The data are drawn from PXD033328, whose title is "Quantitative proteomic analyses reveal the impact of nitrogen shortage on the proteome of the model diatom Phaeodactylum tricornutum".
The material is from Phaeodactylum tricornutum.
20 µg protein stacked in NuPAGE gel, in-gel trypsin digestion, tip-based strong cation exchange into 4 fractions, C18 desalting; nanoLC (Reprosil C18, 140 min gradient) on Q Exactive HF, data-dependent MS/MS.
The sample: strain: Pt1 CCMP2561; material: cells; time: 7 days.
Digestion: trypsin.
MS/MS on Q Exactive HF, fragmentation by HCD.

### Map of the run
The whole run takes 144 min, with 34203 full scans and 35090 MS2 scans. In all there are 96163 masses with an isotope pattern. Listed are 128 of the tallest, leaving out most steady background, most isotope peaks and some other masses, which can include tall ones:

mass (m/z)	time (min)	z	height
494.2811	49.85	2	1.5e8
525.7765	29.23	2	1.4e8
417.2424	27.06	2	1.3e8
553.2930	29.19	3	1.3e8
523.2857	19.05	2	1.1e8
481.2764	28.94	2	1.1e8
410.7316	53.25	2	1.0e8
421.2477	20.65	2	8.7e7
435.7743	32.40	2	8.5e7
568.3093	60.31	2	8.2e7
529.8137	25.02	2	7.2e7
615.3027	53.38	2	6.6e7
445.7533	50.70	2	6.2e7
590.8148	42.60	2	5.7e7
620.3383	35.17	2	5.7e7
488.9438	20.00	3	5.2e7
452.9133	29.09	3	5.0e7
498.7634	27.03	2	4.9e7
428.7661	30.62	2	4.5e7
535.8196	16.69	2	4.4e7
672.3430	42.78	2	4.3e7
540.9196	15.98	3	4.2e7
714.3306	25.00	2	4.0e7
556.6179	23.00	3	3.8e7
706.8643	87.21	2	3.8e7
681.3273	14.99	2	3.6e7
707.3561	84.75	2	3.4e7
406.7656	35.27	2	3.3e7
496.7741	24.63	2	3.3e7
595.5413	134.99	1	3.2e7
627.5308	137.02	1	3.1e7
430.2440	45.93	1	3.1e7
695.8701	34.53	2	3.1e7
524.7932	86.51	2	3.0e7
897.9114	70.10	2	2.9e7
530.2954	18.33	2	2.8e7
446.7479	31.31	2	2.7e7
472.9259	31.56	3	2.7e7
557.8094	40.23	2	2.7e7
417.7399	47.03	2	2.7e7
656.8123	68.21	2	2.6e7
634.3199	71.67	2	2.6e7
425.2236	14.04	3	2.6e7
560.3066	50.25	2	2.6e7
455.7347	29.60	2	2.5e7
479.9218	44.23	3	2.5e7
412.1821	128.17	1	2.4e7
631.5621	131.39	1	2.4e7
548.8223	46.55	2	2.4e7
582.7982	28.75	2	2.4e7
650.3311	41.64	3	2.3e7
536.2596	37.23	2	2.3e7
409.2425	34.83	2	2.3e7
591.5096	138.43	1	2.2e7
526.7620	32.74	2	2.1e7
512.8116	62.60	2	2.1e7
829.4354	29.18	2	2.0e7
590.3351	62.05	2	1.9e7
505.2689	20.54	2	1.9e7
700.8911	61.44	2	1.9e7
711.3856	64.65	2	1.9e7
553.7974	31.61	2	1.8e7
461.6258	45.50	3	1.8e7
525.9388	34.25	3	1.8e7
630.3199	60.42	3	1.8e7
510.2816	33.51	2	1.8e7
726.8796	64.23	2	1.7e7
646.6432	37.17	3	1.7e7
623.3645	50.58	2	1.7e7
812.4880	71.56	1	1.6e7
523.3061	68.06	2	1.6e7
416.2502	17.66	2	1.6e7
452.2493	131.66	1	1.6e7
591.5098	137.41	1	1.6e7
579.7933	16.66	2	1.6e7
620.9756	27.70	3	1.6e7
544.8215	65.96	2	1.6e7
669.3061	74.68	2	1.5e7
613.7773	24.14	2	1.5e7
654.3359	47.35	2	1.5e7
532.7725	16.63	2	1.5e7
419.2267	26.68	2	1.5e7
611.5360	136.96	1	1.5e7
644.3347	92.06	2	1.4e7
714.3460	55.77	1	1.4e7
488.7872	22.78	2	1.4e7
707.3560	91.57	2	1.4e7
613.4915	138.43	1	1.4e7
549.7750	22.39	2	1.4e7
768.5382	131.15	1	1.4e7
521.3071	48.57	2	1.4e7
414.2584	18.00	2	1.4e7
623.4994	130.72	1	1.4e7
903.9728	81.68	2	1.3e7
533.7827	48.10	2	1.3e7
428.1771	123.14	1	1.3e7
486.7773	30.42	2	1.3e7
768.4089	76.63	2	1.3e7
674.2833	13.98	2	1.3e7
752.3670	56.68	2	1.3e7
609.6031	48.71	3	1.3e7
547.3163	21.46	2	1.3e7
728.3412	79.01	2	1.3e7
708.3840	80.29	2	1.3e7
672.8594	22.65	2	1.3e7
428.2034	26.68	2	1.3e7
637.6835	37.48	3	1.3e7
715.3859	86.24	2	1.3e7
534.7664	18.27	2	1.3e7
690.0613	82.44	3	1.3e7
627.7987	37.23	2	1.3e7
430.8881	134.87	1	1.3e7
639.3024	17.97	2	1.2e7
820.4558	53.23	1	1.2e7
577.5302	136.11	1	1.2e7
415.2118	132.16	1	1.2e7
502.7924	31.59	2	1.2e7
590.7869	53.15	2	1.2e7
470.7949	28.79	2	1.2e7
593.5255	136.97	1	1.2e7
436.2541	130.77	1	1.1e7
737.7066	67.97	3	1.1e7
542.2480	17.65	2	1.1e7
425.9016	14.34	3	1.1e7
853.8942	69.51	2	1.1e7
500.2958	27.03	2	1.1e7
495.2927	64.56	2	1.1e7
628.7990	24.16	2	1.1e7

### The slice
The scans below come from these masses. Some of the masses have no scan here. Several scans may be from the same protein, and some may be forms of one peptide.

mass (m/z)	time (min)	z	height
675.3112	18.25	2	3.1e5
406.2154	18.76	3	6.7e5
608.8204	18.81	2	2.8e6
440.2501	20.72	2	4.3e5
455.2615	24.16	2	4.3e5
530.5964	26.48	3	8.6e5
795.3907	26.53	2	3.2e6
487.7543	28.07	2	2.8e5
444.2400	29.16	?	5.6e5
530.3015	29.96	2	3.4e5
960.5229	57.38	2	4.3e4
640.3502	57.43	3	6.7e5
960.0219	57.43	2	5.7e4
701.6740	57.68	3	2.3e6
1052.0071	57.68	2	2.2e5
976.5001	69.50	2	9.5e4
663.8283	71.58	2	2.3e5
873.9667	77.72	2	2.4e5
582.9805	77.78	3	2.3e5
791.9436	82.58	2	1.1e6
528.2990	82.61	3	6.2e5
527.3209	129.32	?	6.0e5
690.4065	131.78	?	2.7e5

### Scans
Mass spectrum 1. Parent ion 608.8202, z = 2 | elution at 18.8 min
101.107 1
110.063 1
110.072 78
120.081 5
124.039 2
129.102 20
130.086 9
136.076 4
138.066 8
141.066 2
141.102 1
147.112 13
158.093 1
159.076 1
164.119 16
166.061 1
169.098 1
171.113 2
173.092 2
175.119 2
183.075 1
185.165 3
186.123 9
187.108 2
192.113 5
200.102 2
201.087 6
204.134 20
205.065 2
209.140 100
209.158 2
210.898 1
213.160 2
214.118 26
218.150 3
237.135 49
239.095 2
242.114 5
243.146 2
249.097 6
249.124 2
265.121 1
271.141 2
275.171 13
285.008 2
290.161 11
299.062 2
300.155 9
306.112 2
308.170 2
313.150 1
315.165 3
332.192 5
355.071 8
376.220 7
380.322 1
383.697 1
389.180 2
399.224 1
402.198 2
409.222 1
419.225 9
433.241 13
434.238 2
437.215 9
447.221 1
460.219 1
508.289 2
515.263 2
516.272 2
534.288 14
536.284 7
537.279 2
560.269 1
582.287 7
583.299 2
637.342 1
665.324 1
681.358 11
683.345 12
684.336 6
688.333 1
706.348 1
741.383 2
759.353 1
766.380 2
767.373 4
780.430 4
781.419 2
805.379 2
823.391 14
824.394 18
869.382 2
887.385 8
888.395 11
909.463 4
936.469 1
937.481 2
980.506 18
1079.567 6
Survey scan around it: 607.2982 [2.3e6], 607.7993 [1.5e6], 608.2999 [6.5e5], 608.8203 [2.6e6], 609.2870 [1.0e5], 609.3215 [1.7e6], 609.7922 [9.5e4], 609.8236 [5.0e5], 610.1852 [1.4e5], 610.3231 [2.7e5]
Matched peaks: 147.11 [y1 +K], 204.13 [y2 +G], 275.17 [y3 +A], 376.22 [y4 +T], 433.24 [y5 +G], 534.29 [y6 +T], 681.36 [y7 +F], 780.43 [y8 +V], 909.46 [y9 +E], 980.51 [y10 +A], 1079.57 [y11 +V], 237.14 [b2 +HV], 308.17 [b3 +A], 437.22 [b4 +E], 536.28 [b5 +V], 683.35 [b6 +F], 129.10 [y1-18], 130.09 [y1-17], 186.12 [y2-18], 187.11 [y2-17], 516.27 [y6-18], 290.16 [b3-18], 766.38 [b7-18], 383.70 [b7-18^2], 209.14 [a2], 409.22 [a4], 508.29 [a5], 141.07 [int(TG-18)], 159.08 [int(TG)], 171.11 [int(VA)], 173.09 [int(TA)], 183.08 [int(AE-18)], 201.09 [int(AE)], 249.12 [int(FT)], 300.16 [int(VAE)], 399.22 [int(VAEV)], 447.22 [int(AEVF)], 101.11 [immonium K], 110.07 [immonium H], 120.08 [immonium F]
Hits: {"HVAEVFTGTAGK": "secure"}

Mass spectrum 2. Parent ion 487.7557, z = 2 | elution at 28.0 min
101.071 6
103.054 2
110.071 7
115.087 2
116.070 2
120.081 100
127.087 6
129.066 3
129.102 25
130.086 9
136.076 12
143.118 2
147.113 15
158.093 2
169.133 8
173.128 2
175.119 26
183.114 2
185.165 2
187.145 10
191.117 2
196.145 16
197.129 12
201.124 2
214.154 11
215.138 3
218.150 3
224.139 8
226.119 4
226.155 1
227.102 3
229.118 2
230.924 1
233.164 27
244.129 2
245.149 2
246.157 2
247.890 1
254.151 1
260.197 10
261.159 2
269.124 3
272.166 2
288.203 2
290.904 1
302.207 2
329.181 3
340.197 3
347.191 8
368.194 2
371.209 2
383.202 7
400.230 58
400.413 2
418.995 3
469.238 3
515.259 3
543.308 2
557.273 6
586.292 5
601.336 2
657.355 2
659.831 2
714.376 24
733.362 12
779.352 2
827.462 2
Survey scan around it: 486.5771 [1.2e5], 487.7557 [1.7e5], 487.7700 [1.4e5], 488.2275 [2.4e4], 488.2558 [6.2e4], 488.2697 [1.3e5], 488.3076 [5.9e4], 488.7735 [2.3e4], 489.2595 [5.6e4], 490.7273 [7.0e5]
Matched peaks: 175.12 [y1 +R], 400.23 [y3 +PQ], 515.26 [y4 +D], 586.29 [y5 +A], 733.36 [y6 +F], 158.09 [y1-17], 383.20 [y3-17], 224.14 [b2-18], 371.21 [b3-18], 557.27 [b5-18], 101.07 [a1], 214.15 [a2], 226.12 [int(PQ)], 120.08 [immonium F]
Hits: {"QLFADPQR": "secure"}
Probably mixed in: FLGGGPVEAK (2+, m/z 487.77): 147.11 [y1], 218.15 [y2], 261.16 [b2], 347.19 [y3], 657.36 [y7], 714.38 [y8], 827.46 [y9]

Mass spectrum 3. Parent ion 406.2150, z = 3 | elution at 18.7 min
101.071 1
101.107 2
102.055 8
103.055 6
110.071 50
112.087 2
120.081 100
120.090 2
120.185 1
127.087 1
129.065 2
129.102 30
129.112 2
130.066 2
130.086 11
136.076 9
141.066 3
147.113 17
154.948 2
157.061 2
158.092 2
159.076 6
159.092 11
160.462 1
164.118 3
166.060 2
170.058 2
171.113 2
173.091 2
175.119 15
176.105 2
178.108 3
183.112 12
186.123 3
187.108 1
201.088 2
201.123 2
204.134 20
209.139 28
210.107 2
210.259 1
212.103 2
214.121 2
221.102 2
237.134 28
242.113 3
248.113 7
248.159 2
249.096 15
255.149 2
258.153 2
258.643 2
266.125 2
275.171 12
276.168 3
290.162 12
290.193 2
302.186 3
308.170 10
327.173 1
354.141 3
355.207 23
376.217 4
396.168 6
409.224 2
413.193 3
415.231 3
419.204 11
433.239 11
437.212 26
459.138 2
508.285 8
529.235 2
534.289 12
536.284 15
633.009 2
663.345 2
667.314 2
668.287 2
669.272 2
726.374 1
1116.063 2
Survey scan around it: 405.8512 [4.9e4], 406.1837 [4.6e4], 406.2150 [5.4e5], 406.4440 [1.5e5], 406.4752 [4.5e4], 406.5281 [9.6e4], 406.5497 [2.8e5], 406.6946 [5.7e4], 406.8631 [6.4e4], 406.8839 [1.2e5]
The same neutral mass as scan 1, in a different charge state and at about the same time. Recurring here: scan 1's b4, b5, y1, y2, y3, y4, y5 and y6.
Matched peaks: 147.11 [y1 +K], 204.13 [y2 +G], 275.17 [y3 +A], 376.22 [y4 +T], 433.24 [y5 +G], 534.29 [y6 +T], 237.13 [b2 +HV], 308.17 [b3 +A], 437.21 [b4 +E], 536.28 [b5 +V], 129.10 [y1-18], 130.09 [y1-17], 186.12 [y2-18], 187.11 [y2-17], 415.23 [y5-18], 258.64 [y6-18^2], 663.35 [y7-18], 290.16 [b3-18], 419.20 [b4-18], 210.11 [b4-18^2], 209.14 [a2], 508.29 [a5], 101.07 [int(AG-28)], 129.07 [int(AG)], 141.07 [int(TG-18)], 159.08 [int(TG)], 171.11 [int(VA)], 173.09 [int(TA)], 201.09 [int(AE)], 101.11 [immonium K], 102.06 [immonium E], 110.07 [immonium H], 120.08 [immonium F]
Hits: {"HVAEVFTGTAGK": "secure"}

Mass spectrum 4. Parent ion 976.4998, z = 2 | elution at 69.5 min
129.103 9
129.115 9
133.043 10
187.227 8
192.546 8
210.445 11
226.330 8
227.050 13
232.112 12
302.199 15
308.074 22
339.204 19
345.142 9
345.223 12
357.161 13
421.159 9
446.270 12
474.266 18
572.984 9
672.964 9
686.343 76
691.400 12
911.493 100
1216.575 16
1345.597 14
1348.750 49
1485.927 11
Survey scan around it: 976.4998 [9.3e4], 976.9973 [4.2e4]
Matched peaks: 345.22 [y3 +LGR], 446.27 [y4 +T], 911.49 [y9], 1348.75 [y13], 133.04 [a1], 232.11 [a2], 339.20 [int(PIQ)], 345.14 [int(DTGA)], 129.12 [immonium R]
Hits: {"C(cam)VDTGAPIQVPVGPDTLGR": "uncertain"}

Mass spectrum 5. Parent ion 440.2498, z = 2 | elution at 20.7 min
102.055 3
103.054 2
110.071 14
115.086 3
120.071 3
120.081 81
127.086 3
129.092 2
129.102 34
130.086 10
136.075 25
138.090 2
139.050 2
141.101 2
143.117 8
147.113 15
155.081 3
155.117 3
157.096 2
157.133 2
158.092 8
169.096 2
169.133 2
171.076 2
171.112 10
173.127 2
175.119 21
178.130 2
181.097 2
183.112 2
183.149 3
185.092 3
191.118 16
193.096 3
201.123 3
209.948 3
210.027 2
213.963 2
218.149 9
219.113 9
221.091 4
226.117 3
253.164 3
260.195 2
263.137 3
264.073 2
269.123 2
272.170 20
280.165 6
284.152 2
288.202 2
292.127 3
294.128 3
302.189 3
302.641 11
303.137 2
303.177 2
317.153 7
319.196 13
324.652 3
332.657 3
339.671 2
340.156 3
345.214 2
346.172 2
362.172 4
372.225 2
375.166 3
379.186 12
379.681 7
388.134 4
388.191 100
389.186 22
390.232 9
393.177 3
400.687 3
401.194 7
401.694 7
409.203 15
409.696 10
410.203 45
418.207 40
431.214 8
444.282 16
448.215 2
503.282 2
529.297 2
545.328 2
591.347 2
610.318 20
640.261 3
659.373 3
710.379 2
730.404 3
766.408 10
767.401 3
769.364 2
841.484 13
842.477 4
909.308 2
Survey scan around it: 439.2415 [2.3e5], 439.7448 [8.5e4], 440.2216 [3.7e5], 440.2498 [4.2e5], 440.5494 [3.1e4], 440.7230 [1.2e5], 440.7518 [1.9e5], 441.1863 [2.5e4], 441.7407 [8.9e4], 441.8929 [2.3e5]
Matched peaks: 147.11 [y1 +K], 218.15 [y2 +A], 319.20 [y3 +T], 390.23 [y4 +A], 610.32 [y6 +GY], 766.41 [y8 +GV], 171.11 [b2 +LG], 129.10 [y1-18], 130.09 [y1-17], 201.12 [y2-17], 372.23 [y4-18], 143.12 [a2], 136.08 [immonium Y]
Hits: {"LGVGYATAK": "secure"}

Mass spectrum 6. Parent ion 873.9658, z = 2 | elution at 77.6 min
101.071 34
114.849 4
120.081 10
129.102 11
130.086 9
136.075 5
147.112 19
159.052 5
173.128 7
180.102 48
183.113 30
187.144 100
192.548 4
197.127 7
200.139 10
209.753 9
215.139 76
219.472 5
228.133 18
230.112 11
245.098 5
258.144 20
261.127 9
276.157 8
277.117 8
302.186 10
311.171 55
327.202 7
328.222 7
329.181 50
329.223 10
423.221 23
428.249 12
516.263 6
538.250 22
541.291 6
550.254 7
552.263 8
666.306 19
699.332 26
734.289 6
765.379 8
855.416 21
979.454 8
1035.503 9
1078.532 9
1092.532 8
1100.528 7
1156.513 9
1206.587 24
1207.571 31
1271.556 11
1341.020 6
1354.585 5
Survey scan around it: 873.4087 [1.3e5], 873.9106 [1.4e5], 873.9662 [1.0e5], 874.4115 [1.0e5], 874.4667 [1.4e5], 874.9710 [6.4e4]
Matched peaks: 147.11 [y1 +K], 276.16 [y2 +E], 538.25 [y4 +FD], 666.31 [y5 +Q], 765.38 [y6 +V], 979.45 [y8 +VD], 1078.53 [y9 +V], 1206.59 [y11 +GA], 329.18 [b3 +VTQ], 428.25 [b4 +V], 129.10 [y1-18], 130.09 [y1-17], 258.14 [y2-18], 183.11 [b2-18], 311.17 [b3-18], 173.13 [a2], 228.13 [int(GAV)], 327.20 [int(GAVV)], 101.07 [immonium Q], 120.08 [immonium F]
Hits: {"VTQVIGAVVDVQFDEK": "secure"}

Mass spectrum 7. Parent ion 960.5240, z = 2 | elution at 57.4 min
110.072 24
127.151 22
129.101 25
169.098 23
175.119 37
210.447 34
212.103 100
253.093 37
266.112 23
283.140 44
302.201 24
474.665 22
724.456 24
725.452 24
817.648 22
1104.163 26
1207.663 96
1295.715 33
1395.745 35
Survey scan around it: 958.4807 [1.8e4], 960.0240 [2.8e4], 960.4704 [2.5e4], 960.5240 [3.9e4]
Matched peaks: 175.12 [y1 +R], 724.46 [y6], 1207.66 [y11], 1395.75 [y13 +TS], 212.10 [b2 +NP], 283.14 [b3 +A], 266.11 [b3-17], 169.10 [int(PA)], 110.07 [immonium H]
Hits: {"NPALQTSPTGLDITVVHR as its M+1 isotope": "probable"}

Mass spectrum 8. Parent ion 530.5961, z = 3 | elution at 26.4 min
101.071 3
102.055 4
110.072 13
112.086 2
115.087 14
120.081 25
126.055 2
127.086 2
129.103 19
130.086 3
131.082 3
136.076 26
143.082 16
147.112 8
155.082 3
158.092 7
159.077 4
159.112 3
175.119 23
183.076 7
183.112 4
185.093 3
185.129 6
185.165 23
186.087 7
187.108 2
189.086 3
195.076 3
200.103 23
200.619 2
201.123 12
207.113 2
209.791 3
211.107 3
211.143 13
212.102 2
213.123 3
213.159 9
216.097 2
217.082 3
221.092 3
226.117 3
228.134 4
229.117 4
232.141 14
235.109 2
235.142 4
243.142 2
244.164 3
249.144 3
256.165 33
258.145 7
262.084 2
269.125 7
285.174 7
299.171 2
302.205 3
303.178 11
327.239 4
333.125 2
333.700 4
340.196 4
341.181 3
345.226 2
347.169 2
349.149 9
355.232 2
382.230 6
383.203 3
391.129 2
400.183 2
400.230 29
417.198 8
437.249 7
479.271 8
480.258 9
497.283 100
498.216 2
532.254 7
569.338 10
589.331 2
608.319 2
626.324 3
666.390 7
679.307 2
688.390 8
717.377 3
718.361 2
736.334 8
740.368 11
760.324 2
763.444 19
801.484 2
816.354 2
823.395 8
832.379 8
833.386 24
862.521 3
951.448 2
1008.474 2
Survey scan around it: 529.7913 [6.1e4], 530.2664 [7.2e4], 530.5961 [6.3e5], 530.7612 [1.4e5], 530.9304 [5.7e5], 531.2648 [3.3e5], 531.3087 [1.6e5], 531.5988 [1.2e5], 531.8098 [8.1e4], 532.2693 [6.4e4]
Matched peaks: 175.12 [y1 +R], 303.18 [y3 +GA], 400.23 [y4 +P], 200.62 [y4^2], 497.28 [y5 +P], 249.14 [y5^2], 626.32 [y6 +E], 740.37 [y7 +N], 143.08 [b2 +AA], 256.17 [b3 +L], 355.23 [b4 +V], 158.09 [y1-17], 383.20 [y4-17], 480.26 [y5-17], 608.32 [y6-18], 833.39 [b8-17], 115.09 [a2], 327.24 [a4], 127.09 [int(PG-28)], 155.08 [int(PG)], 185.13 [int(AL)], 185.17 [int(LV-28)], 186.09 [int(GQ)], 213.16 [int(LV)], 221.09 [int(YG)], 226.12 [int(PGA)], 262.08 [int(M(ox)N)], 333.13 [int(GQM(ox))], 349.15 [int(YGQ)], 391.13 [int(M(ox)NE)], 101.07 [immonium Q], 102.06 [immonium E], 112.09 [immonium R-17], 136.08 [immonium Y]
Hits: {"AALVYGQM(ox)NEPPGAR": "secure"}

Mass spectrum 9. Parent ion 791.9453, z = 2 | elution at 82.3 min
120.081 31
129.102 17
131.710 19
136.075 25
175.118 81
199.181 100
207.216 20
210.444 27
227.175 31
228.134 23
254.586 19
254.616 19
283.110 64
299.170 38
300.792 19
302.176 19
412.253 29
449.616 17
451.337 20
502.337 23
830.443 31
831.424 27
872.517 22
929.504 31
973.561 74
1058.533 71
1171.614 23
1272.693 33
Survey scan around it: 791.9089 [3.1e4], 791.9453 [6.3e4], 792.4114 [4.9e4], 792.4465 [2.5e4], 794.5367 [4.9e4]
Matched peaks: 175.12 [y1 +R], 830.44 [y8], 929.50 [y9 +V], 1058.53 [y10 +E], 1171.61 [y11 +L], 227.18 [b2 +IL], 412.25 [b4 +NA], 199.18 [a2], 228.13 [int(LN)], 299.17 [int(LNA)]
Hits: {"ILNALEVEVVAGAER": "probable"}

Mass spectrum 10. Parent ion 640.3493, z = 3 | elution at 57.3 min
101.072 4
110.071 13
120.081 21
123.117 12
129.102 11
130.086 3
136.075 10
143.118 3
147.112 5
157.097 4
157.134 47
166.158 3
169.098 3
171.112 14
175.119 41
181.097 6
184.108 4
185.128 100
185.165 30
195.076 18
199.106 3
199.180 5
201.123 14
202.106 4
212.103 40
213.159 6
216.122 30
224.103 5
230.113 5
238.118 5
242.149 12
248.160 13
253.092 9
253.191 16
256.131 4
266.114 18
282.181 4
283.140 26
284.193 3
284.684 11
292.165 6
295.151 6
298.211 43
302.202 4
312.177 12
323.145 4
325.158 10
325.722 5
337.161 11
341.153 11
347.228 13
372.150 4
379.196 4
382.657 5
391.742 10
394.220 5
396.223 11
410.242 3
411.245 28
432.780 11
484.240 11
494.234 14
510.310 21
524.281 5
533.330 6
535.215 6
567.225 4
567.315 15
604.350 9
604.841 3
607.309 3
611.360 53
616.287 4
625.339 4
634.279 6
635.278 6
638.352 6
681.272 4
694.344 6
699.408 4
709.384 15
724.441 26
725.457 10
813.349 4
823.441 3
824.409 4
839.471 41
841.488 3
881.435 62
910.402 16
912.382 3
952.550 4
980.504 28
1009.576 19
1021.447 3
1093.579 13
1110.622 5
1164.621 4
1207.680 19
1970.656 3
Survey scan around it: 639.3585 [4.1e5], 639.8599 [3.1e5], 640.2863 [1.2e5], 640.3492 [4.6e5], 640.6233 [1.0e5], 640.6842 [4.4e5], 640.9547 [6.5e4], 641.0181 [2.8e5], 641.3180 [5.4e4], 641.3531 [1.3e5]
Matched peaks: 175.12 [y1 +R], 312.18 [y2 +H], 411.25 [y3 +V], 510.31 [y4 +V], 611.36 [y5 +T], 724.44 [y6 +I], 839.47 [y7 +D], 952.55 [y8 +L], 1009.58 [y9 +G], 1110.62 [y10 +T], 1207.68 [y11 +P], 212.10 [b2 +NP], 283.14 [b3 +A], 396.22 [b4 +L], 524.28 [b5 +Q], 295.15 [y2-17], 394.22 [y3-17], 195.08 [b2-17], 266.11 [b3-17], 379.20 [b4-17], 694.34 [b7-18], 184.11 [a2], 238.12 [int(PTG-18)], 256.13 [int(PTG)], 282.18 [int(PAL)], 410.24 [int(PALQ)], 484.24 [int(PTGLD)], 101.07 [immonium Q], 110.07 [immonium H]
Hits: {"NPALQTSPTGLDITVVHR": "secure"}
Probably mixed in: IALVGDAAGYVTK (2+, m/z 639.36): 147.11 [y1], 185.13 [b2], 248.16 [y2], 298.21 [b3], 347.23 [y3], 567.32 [y5], 638.35 [y6], 709.38 [y7], 824.41 [y8], 881.44 [y9], 980.50 [y10], 1093.58 [y11], 1164.62 [y12]

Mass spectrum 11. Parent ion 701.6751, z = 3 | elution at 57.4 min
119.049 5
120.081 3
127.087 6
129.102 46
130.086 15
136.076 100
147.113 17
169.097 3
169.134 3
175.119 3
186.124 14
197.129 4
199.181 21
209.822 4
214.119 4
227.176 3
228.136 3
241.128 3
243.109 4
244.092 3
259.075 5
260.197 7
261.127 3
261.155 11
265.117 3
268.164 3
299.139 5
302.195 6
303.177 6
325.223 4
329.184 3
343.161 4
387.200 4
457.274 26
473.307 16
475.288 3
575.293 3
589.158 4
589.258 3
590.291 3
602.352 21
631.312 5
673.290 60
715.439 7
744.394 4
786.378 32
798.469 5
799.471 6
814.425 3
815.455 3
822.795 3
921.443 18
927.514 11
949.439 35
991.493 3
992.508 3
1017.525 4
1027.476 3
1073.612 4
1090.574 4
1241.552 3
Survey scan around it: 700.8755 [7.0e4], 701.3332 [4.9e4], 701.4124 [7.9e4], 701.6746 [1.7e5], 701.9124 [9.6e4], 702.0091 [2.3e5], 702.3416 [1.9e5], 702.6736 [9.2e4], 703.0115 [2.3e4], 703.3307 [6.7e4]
Matched peaks: 147.11 [y1 +K], 260.20 [y2 +I], 473.31 [y5 +GGV], 602.35 [y6 +E], 715.44 [y7 +I], 387.20 [b3 +TRE], 673.29 [b6 +GND], 786.38 [b7 +L], 949.44 [b8 +Y], 1241.55 [b10 +YE], 129.10 [y1-18], 130.09 [y1-17], 798.47 [y8-64], 927.51 [y9-64], 1090.57 [y10-64], 241.13 [b2-17], 921.44 [a8], 214.12 [int(GGV)], 244.09 [int(EGG)], 261.13 [int(M(ox)I)], 343.16 [int(NDL)], 136.08 [immonium Y]
Hits: {"TREGNDLYYEM(ox)IEGGVIK": "secure"}

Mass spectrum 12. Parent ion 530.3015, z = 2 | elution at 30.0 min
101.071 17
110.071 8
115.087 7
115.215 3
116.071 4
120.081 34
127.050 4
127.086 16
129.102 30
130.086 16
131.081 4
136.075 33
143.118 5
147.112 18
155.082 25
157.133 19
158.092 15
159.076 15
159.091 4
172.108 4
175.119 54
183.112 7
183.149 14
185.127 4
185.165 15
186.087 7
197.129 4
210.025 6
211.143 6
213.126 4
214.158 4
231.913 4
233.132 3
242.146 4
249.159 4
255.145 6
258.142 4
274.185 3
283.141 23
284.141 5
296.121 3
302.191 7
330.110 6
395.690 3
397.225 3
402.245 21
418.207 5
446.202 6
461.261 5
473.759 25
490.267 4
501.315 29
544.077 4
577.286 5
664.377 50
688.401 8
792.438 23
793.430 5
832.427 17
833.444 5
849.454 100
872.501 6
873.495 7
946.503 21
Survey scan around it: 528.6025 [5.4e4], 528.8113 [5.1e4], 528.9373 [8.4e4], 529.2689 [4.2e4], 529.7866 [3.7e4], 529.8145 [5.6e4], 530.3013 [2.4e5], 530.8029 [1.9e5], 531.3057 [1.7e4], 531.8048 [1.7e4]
Matched peaks: 175.12 [y1 +R], 274.19 [y2 +V], 402.25 [y3 +Q], 501.32 [y4 +V], 664.38 [y5 +Y], 792.44 [y6 +Q], 849.45 [y7 +G], 946.50 [y8 +P], 473.76 [y8^2], 211.14 [b2 +LP], 158.09 [y1-17], 832.43 [y7-17], 183.15 [a2], 127.09 [int(PG-28)], 155.08 [int(PG)], 186.09 [int(GQ)], 283.14 [int(PGQ)], 446.20 [int(PGQY)], 490.27 [int(YVQV)], 101.07 [immonium Q], 136.08 [immonium Y]
Hits: {"LPGQYVQVR": "secure"}

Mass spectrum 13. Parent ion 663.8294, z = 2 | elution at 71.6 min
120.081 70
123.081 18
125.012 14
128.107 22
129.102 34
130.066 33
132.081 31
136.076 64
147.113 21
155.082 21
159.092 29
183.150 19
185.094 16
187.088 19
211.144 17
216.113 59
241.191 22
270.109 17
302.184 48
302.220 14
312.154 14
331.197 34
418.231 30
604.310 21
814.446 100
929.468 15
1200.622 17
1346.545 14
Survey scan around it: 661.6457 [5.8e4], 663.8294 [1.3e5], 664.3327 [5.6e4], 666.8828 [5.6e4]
Matched peaks: 147.11 [y1 +K], 331.20 [y3 +PS], 418.23 [y4 +S], 604.31 [y5 +W], 814.45 [y7 +PI], 929.47 [y8 +D], 129.10 [y1-18], 216.11 [a2], 270.11 [int(GPD)], 159.09 [immonium W]
Hits: {"GWGPDPIWSPSK": "secure"}

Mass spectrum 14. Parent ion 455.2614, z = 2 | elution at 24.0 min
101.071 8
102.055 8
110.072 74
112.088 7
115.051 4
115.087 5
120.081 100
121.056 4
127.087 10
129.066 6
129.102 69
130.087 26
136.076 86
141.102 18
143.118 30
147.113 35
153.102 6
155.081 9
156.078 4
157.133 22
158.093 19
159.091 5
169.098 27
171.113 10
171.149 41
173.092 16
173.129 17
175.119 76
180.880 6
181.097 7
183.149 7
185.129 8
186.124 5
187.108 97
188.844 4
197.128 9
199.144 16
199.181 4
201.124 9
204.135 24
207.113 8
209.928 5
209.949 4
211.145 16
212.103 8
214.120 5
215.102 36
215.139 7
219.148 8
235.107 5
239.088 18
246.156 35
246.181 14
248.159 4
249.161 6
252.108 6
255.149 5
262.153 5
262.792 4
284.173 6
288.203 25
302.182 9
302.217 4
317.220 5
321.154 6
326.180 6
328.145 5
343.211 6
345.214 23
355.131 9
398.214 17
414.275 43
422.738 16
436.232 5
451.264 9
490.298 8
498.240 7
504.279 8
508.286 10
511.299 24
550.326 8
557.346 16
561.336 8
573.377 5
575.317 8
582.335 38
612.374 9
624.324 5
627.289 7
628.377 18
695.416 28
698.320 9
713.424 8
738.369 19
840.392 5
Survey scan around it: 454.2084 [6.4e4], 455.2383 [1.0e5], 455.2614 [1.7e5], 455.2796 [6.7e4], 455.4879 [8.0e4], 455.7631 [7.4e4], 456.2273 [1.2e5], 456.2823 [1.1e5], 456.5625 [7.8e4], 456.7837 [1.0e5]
Matched peaks: 147.11 [y1 +K], 284.17 [y2 +H], 398.21 [y4 +GG], 511.30 [y5 +L], 582.34 [y6 +A], 695.42 [y7 +L], 215.10 [b2 +DV], 129.10 [y1-18], 130.09 [y1-17], 187.11 [a2], 252.11 [int(GGH)], 110.07 [immonium H]
Hits: {"DVLALGGHK": "secure"}

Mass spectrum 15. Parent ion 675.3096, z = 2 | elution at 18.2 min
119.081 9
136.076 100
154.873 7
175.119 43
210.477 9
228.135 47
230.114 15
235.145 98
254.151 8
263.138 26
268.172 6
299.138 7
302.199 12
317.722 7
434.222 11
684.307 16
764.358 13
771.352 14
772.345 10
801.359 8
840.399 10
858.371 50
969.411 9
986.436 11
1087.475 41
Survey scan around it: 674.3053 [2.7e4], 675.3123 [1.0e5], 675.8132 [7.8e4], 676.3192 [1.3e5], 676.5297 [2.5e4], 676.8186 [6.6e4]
Matched peaks: 175.12 [y1 +R], 434.22 [y3 +VC(cam)], 684.31 [y5 +SY], 771.35 [y6 +S], 858.37 [y7 +S], 986.44 [y8 +Q], 1087.48 [y9 +T], 263.14 [b2 +YV], 969.41 [y8-17], 235.15 [a2], 230.11 [int(TQ)], 136.08 [immonium Y]
Hits: {"YVTQSSSYVC(cam)R": "secure"}

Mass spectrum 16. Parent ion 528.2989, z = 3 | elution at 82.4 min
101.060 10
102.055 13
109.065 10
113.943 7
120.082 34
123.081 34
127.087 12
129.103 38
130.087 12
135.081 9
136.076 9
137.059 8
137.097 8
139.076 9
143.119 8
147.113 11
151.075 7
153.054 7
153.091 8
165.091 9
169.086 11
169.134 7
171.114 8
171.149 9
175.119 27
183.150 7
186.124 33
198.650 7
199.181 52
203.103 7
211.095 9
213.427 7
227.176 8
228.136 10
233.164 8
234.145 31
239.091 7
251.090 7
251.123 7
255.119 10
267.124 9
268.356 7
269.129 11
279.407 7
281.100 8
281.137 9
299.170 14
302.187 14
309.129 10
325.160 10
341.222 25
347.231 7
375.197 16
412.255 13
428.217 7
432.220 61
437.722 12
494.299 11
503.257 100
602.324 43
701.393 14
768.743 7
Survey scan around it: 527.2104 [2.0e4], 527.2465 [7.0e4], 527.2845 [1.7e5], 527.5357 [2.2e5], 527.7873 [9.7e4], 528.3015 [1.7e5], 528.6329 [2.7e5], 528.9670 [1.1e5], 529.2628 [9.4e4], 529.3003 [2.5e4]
The same neutral mass as scan 9, at another charge and at about the same time. Recurring here: scan 9's b2, b4 and y1.
Matched peaks: 175.12 [y1 +R], 375.20 [y3 +AE], 432.22 [y4 +G], 503.26 [y5 +A], 602.32 [y6 +V], 701.39 [y7 +V], 227.18 [b2 +IL], 341.22 [b3 +N], 412.26 [b4 +A], 199.18 [a2], 228.14 [int(VAG)], 299.17 [int(LNA)], 428.22 [int(NALE)], 102.06 [immonium E]
Hits: {"ILNALEVEVVAGAER": "secure"}

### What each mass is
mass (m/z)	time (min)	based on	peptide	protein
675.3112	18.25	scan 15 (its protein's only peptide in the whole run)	YVTQSSSYVC(cam)R	MHD domain-containing protein (A0A8J9X9E1) (rests on one peptide)
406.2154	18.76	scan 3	HVAEVFTGTAGK	atpB
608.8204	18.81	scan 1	HVAEVFTGTAGK	atpB
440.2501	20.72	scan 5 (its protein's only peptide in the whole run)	LGVGYATAK	AMP-dependent synthetase/ligase domain-containing protein (A0A8J9S5J4) (rests on one peptide)
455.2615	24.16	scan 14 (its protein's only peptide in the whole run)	DVLALGGHK	Uncharacterized protein (B7G8S0) (rests on one peptide)
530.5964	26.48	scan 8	AALVYGQM(ox)NEPPGAR	atpB
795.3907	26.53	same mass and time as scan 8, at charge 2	AALVYGQM(ox)NEPPGAR	atpB
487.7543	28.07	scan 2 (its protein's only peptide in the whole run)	QLFADPQR	Strictosidine synthase conserved region domain-containing protein (B7FU94) (rests on one peptide)
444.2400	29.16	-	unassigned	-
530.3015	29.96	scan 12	LPGQYVQVR	Oxidoreductase FAD/NAD(P)-binding domain-containing protein (A0A8J9SUX6)
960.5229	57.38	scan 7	NPALQTSPTGLDITVVHR as its M+1 isotope	PBP domain-containing protein (B7FUS2)
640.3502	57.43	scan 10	NPALQTSPTGLDITVVHR	PBP domain-containing protein (B7FUS2)
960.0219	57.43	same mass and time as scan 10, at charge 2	NPALQTSPTGLDITVVHR	PBP domain-containing protein (B7FUS2)
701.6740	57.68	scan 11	TREGNDLYYEM(ox)IEGGVIK	atpB
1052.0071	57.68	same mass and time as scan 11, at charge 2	TREGNDLYYEM(ox)IEGGVIK	atpB
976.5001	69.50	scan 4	C(cam)VDTGAPIQVPVGPDTLGR (uncertain)	atpB, if the peptide is right
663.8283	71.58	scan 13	GWGPDPIWSPSK	Oxidoreductase FAD/NAD(P)-binding domain-containing protein (A0A8J9SUX6)
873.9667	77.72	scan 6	VTQVIGAVVDVQFDEK	atpB
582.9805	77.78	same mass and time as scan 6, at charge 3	VTQVIGAVVDVQFDEK	atpB
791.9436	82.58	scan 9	ILNALEVEVVAGAER	atpB
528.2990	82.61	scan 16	ILNALEVEVVAGAER	atpB
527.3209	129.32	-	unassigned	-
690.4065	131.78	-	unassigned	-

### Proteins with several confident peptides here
- Scans 1, 3, 6, 8, 9, 11 and 16: 5 peptides of ATP synthase subunit beta (atpB, B7FS46). These scans cover residues 28-43, 47-61, 211-228, 241-255 and 445-456 of its 501 residues. Scan 4 may belong here too.
- Scans 12 and 13: 2 peptides of Oxidoreductase FAD/NAD(P)-binding domain-containing protein (PTTT1_LOCUS20174, A0A8J9SUX6). These scans cover residues 2-13 and 43-51 of its 249 residues.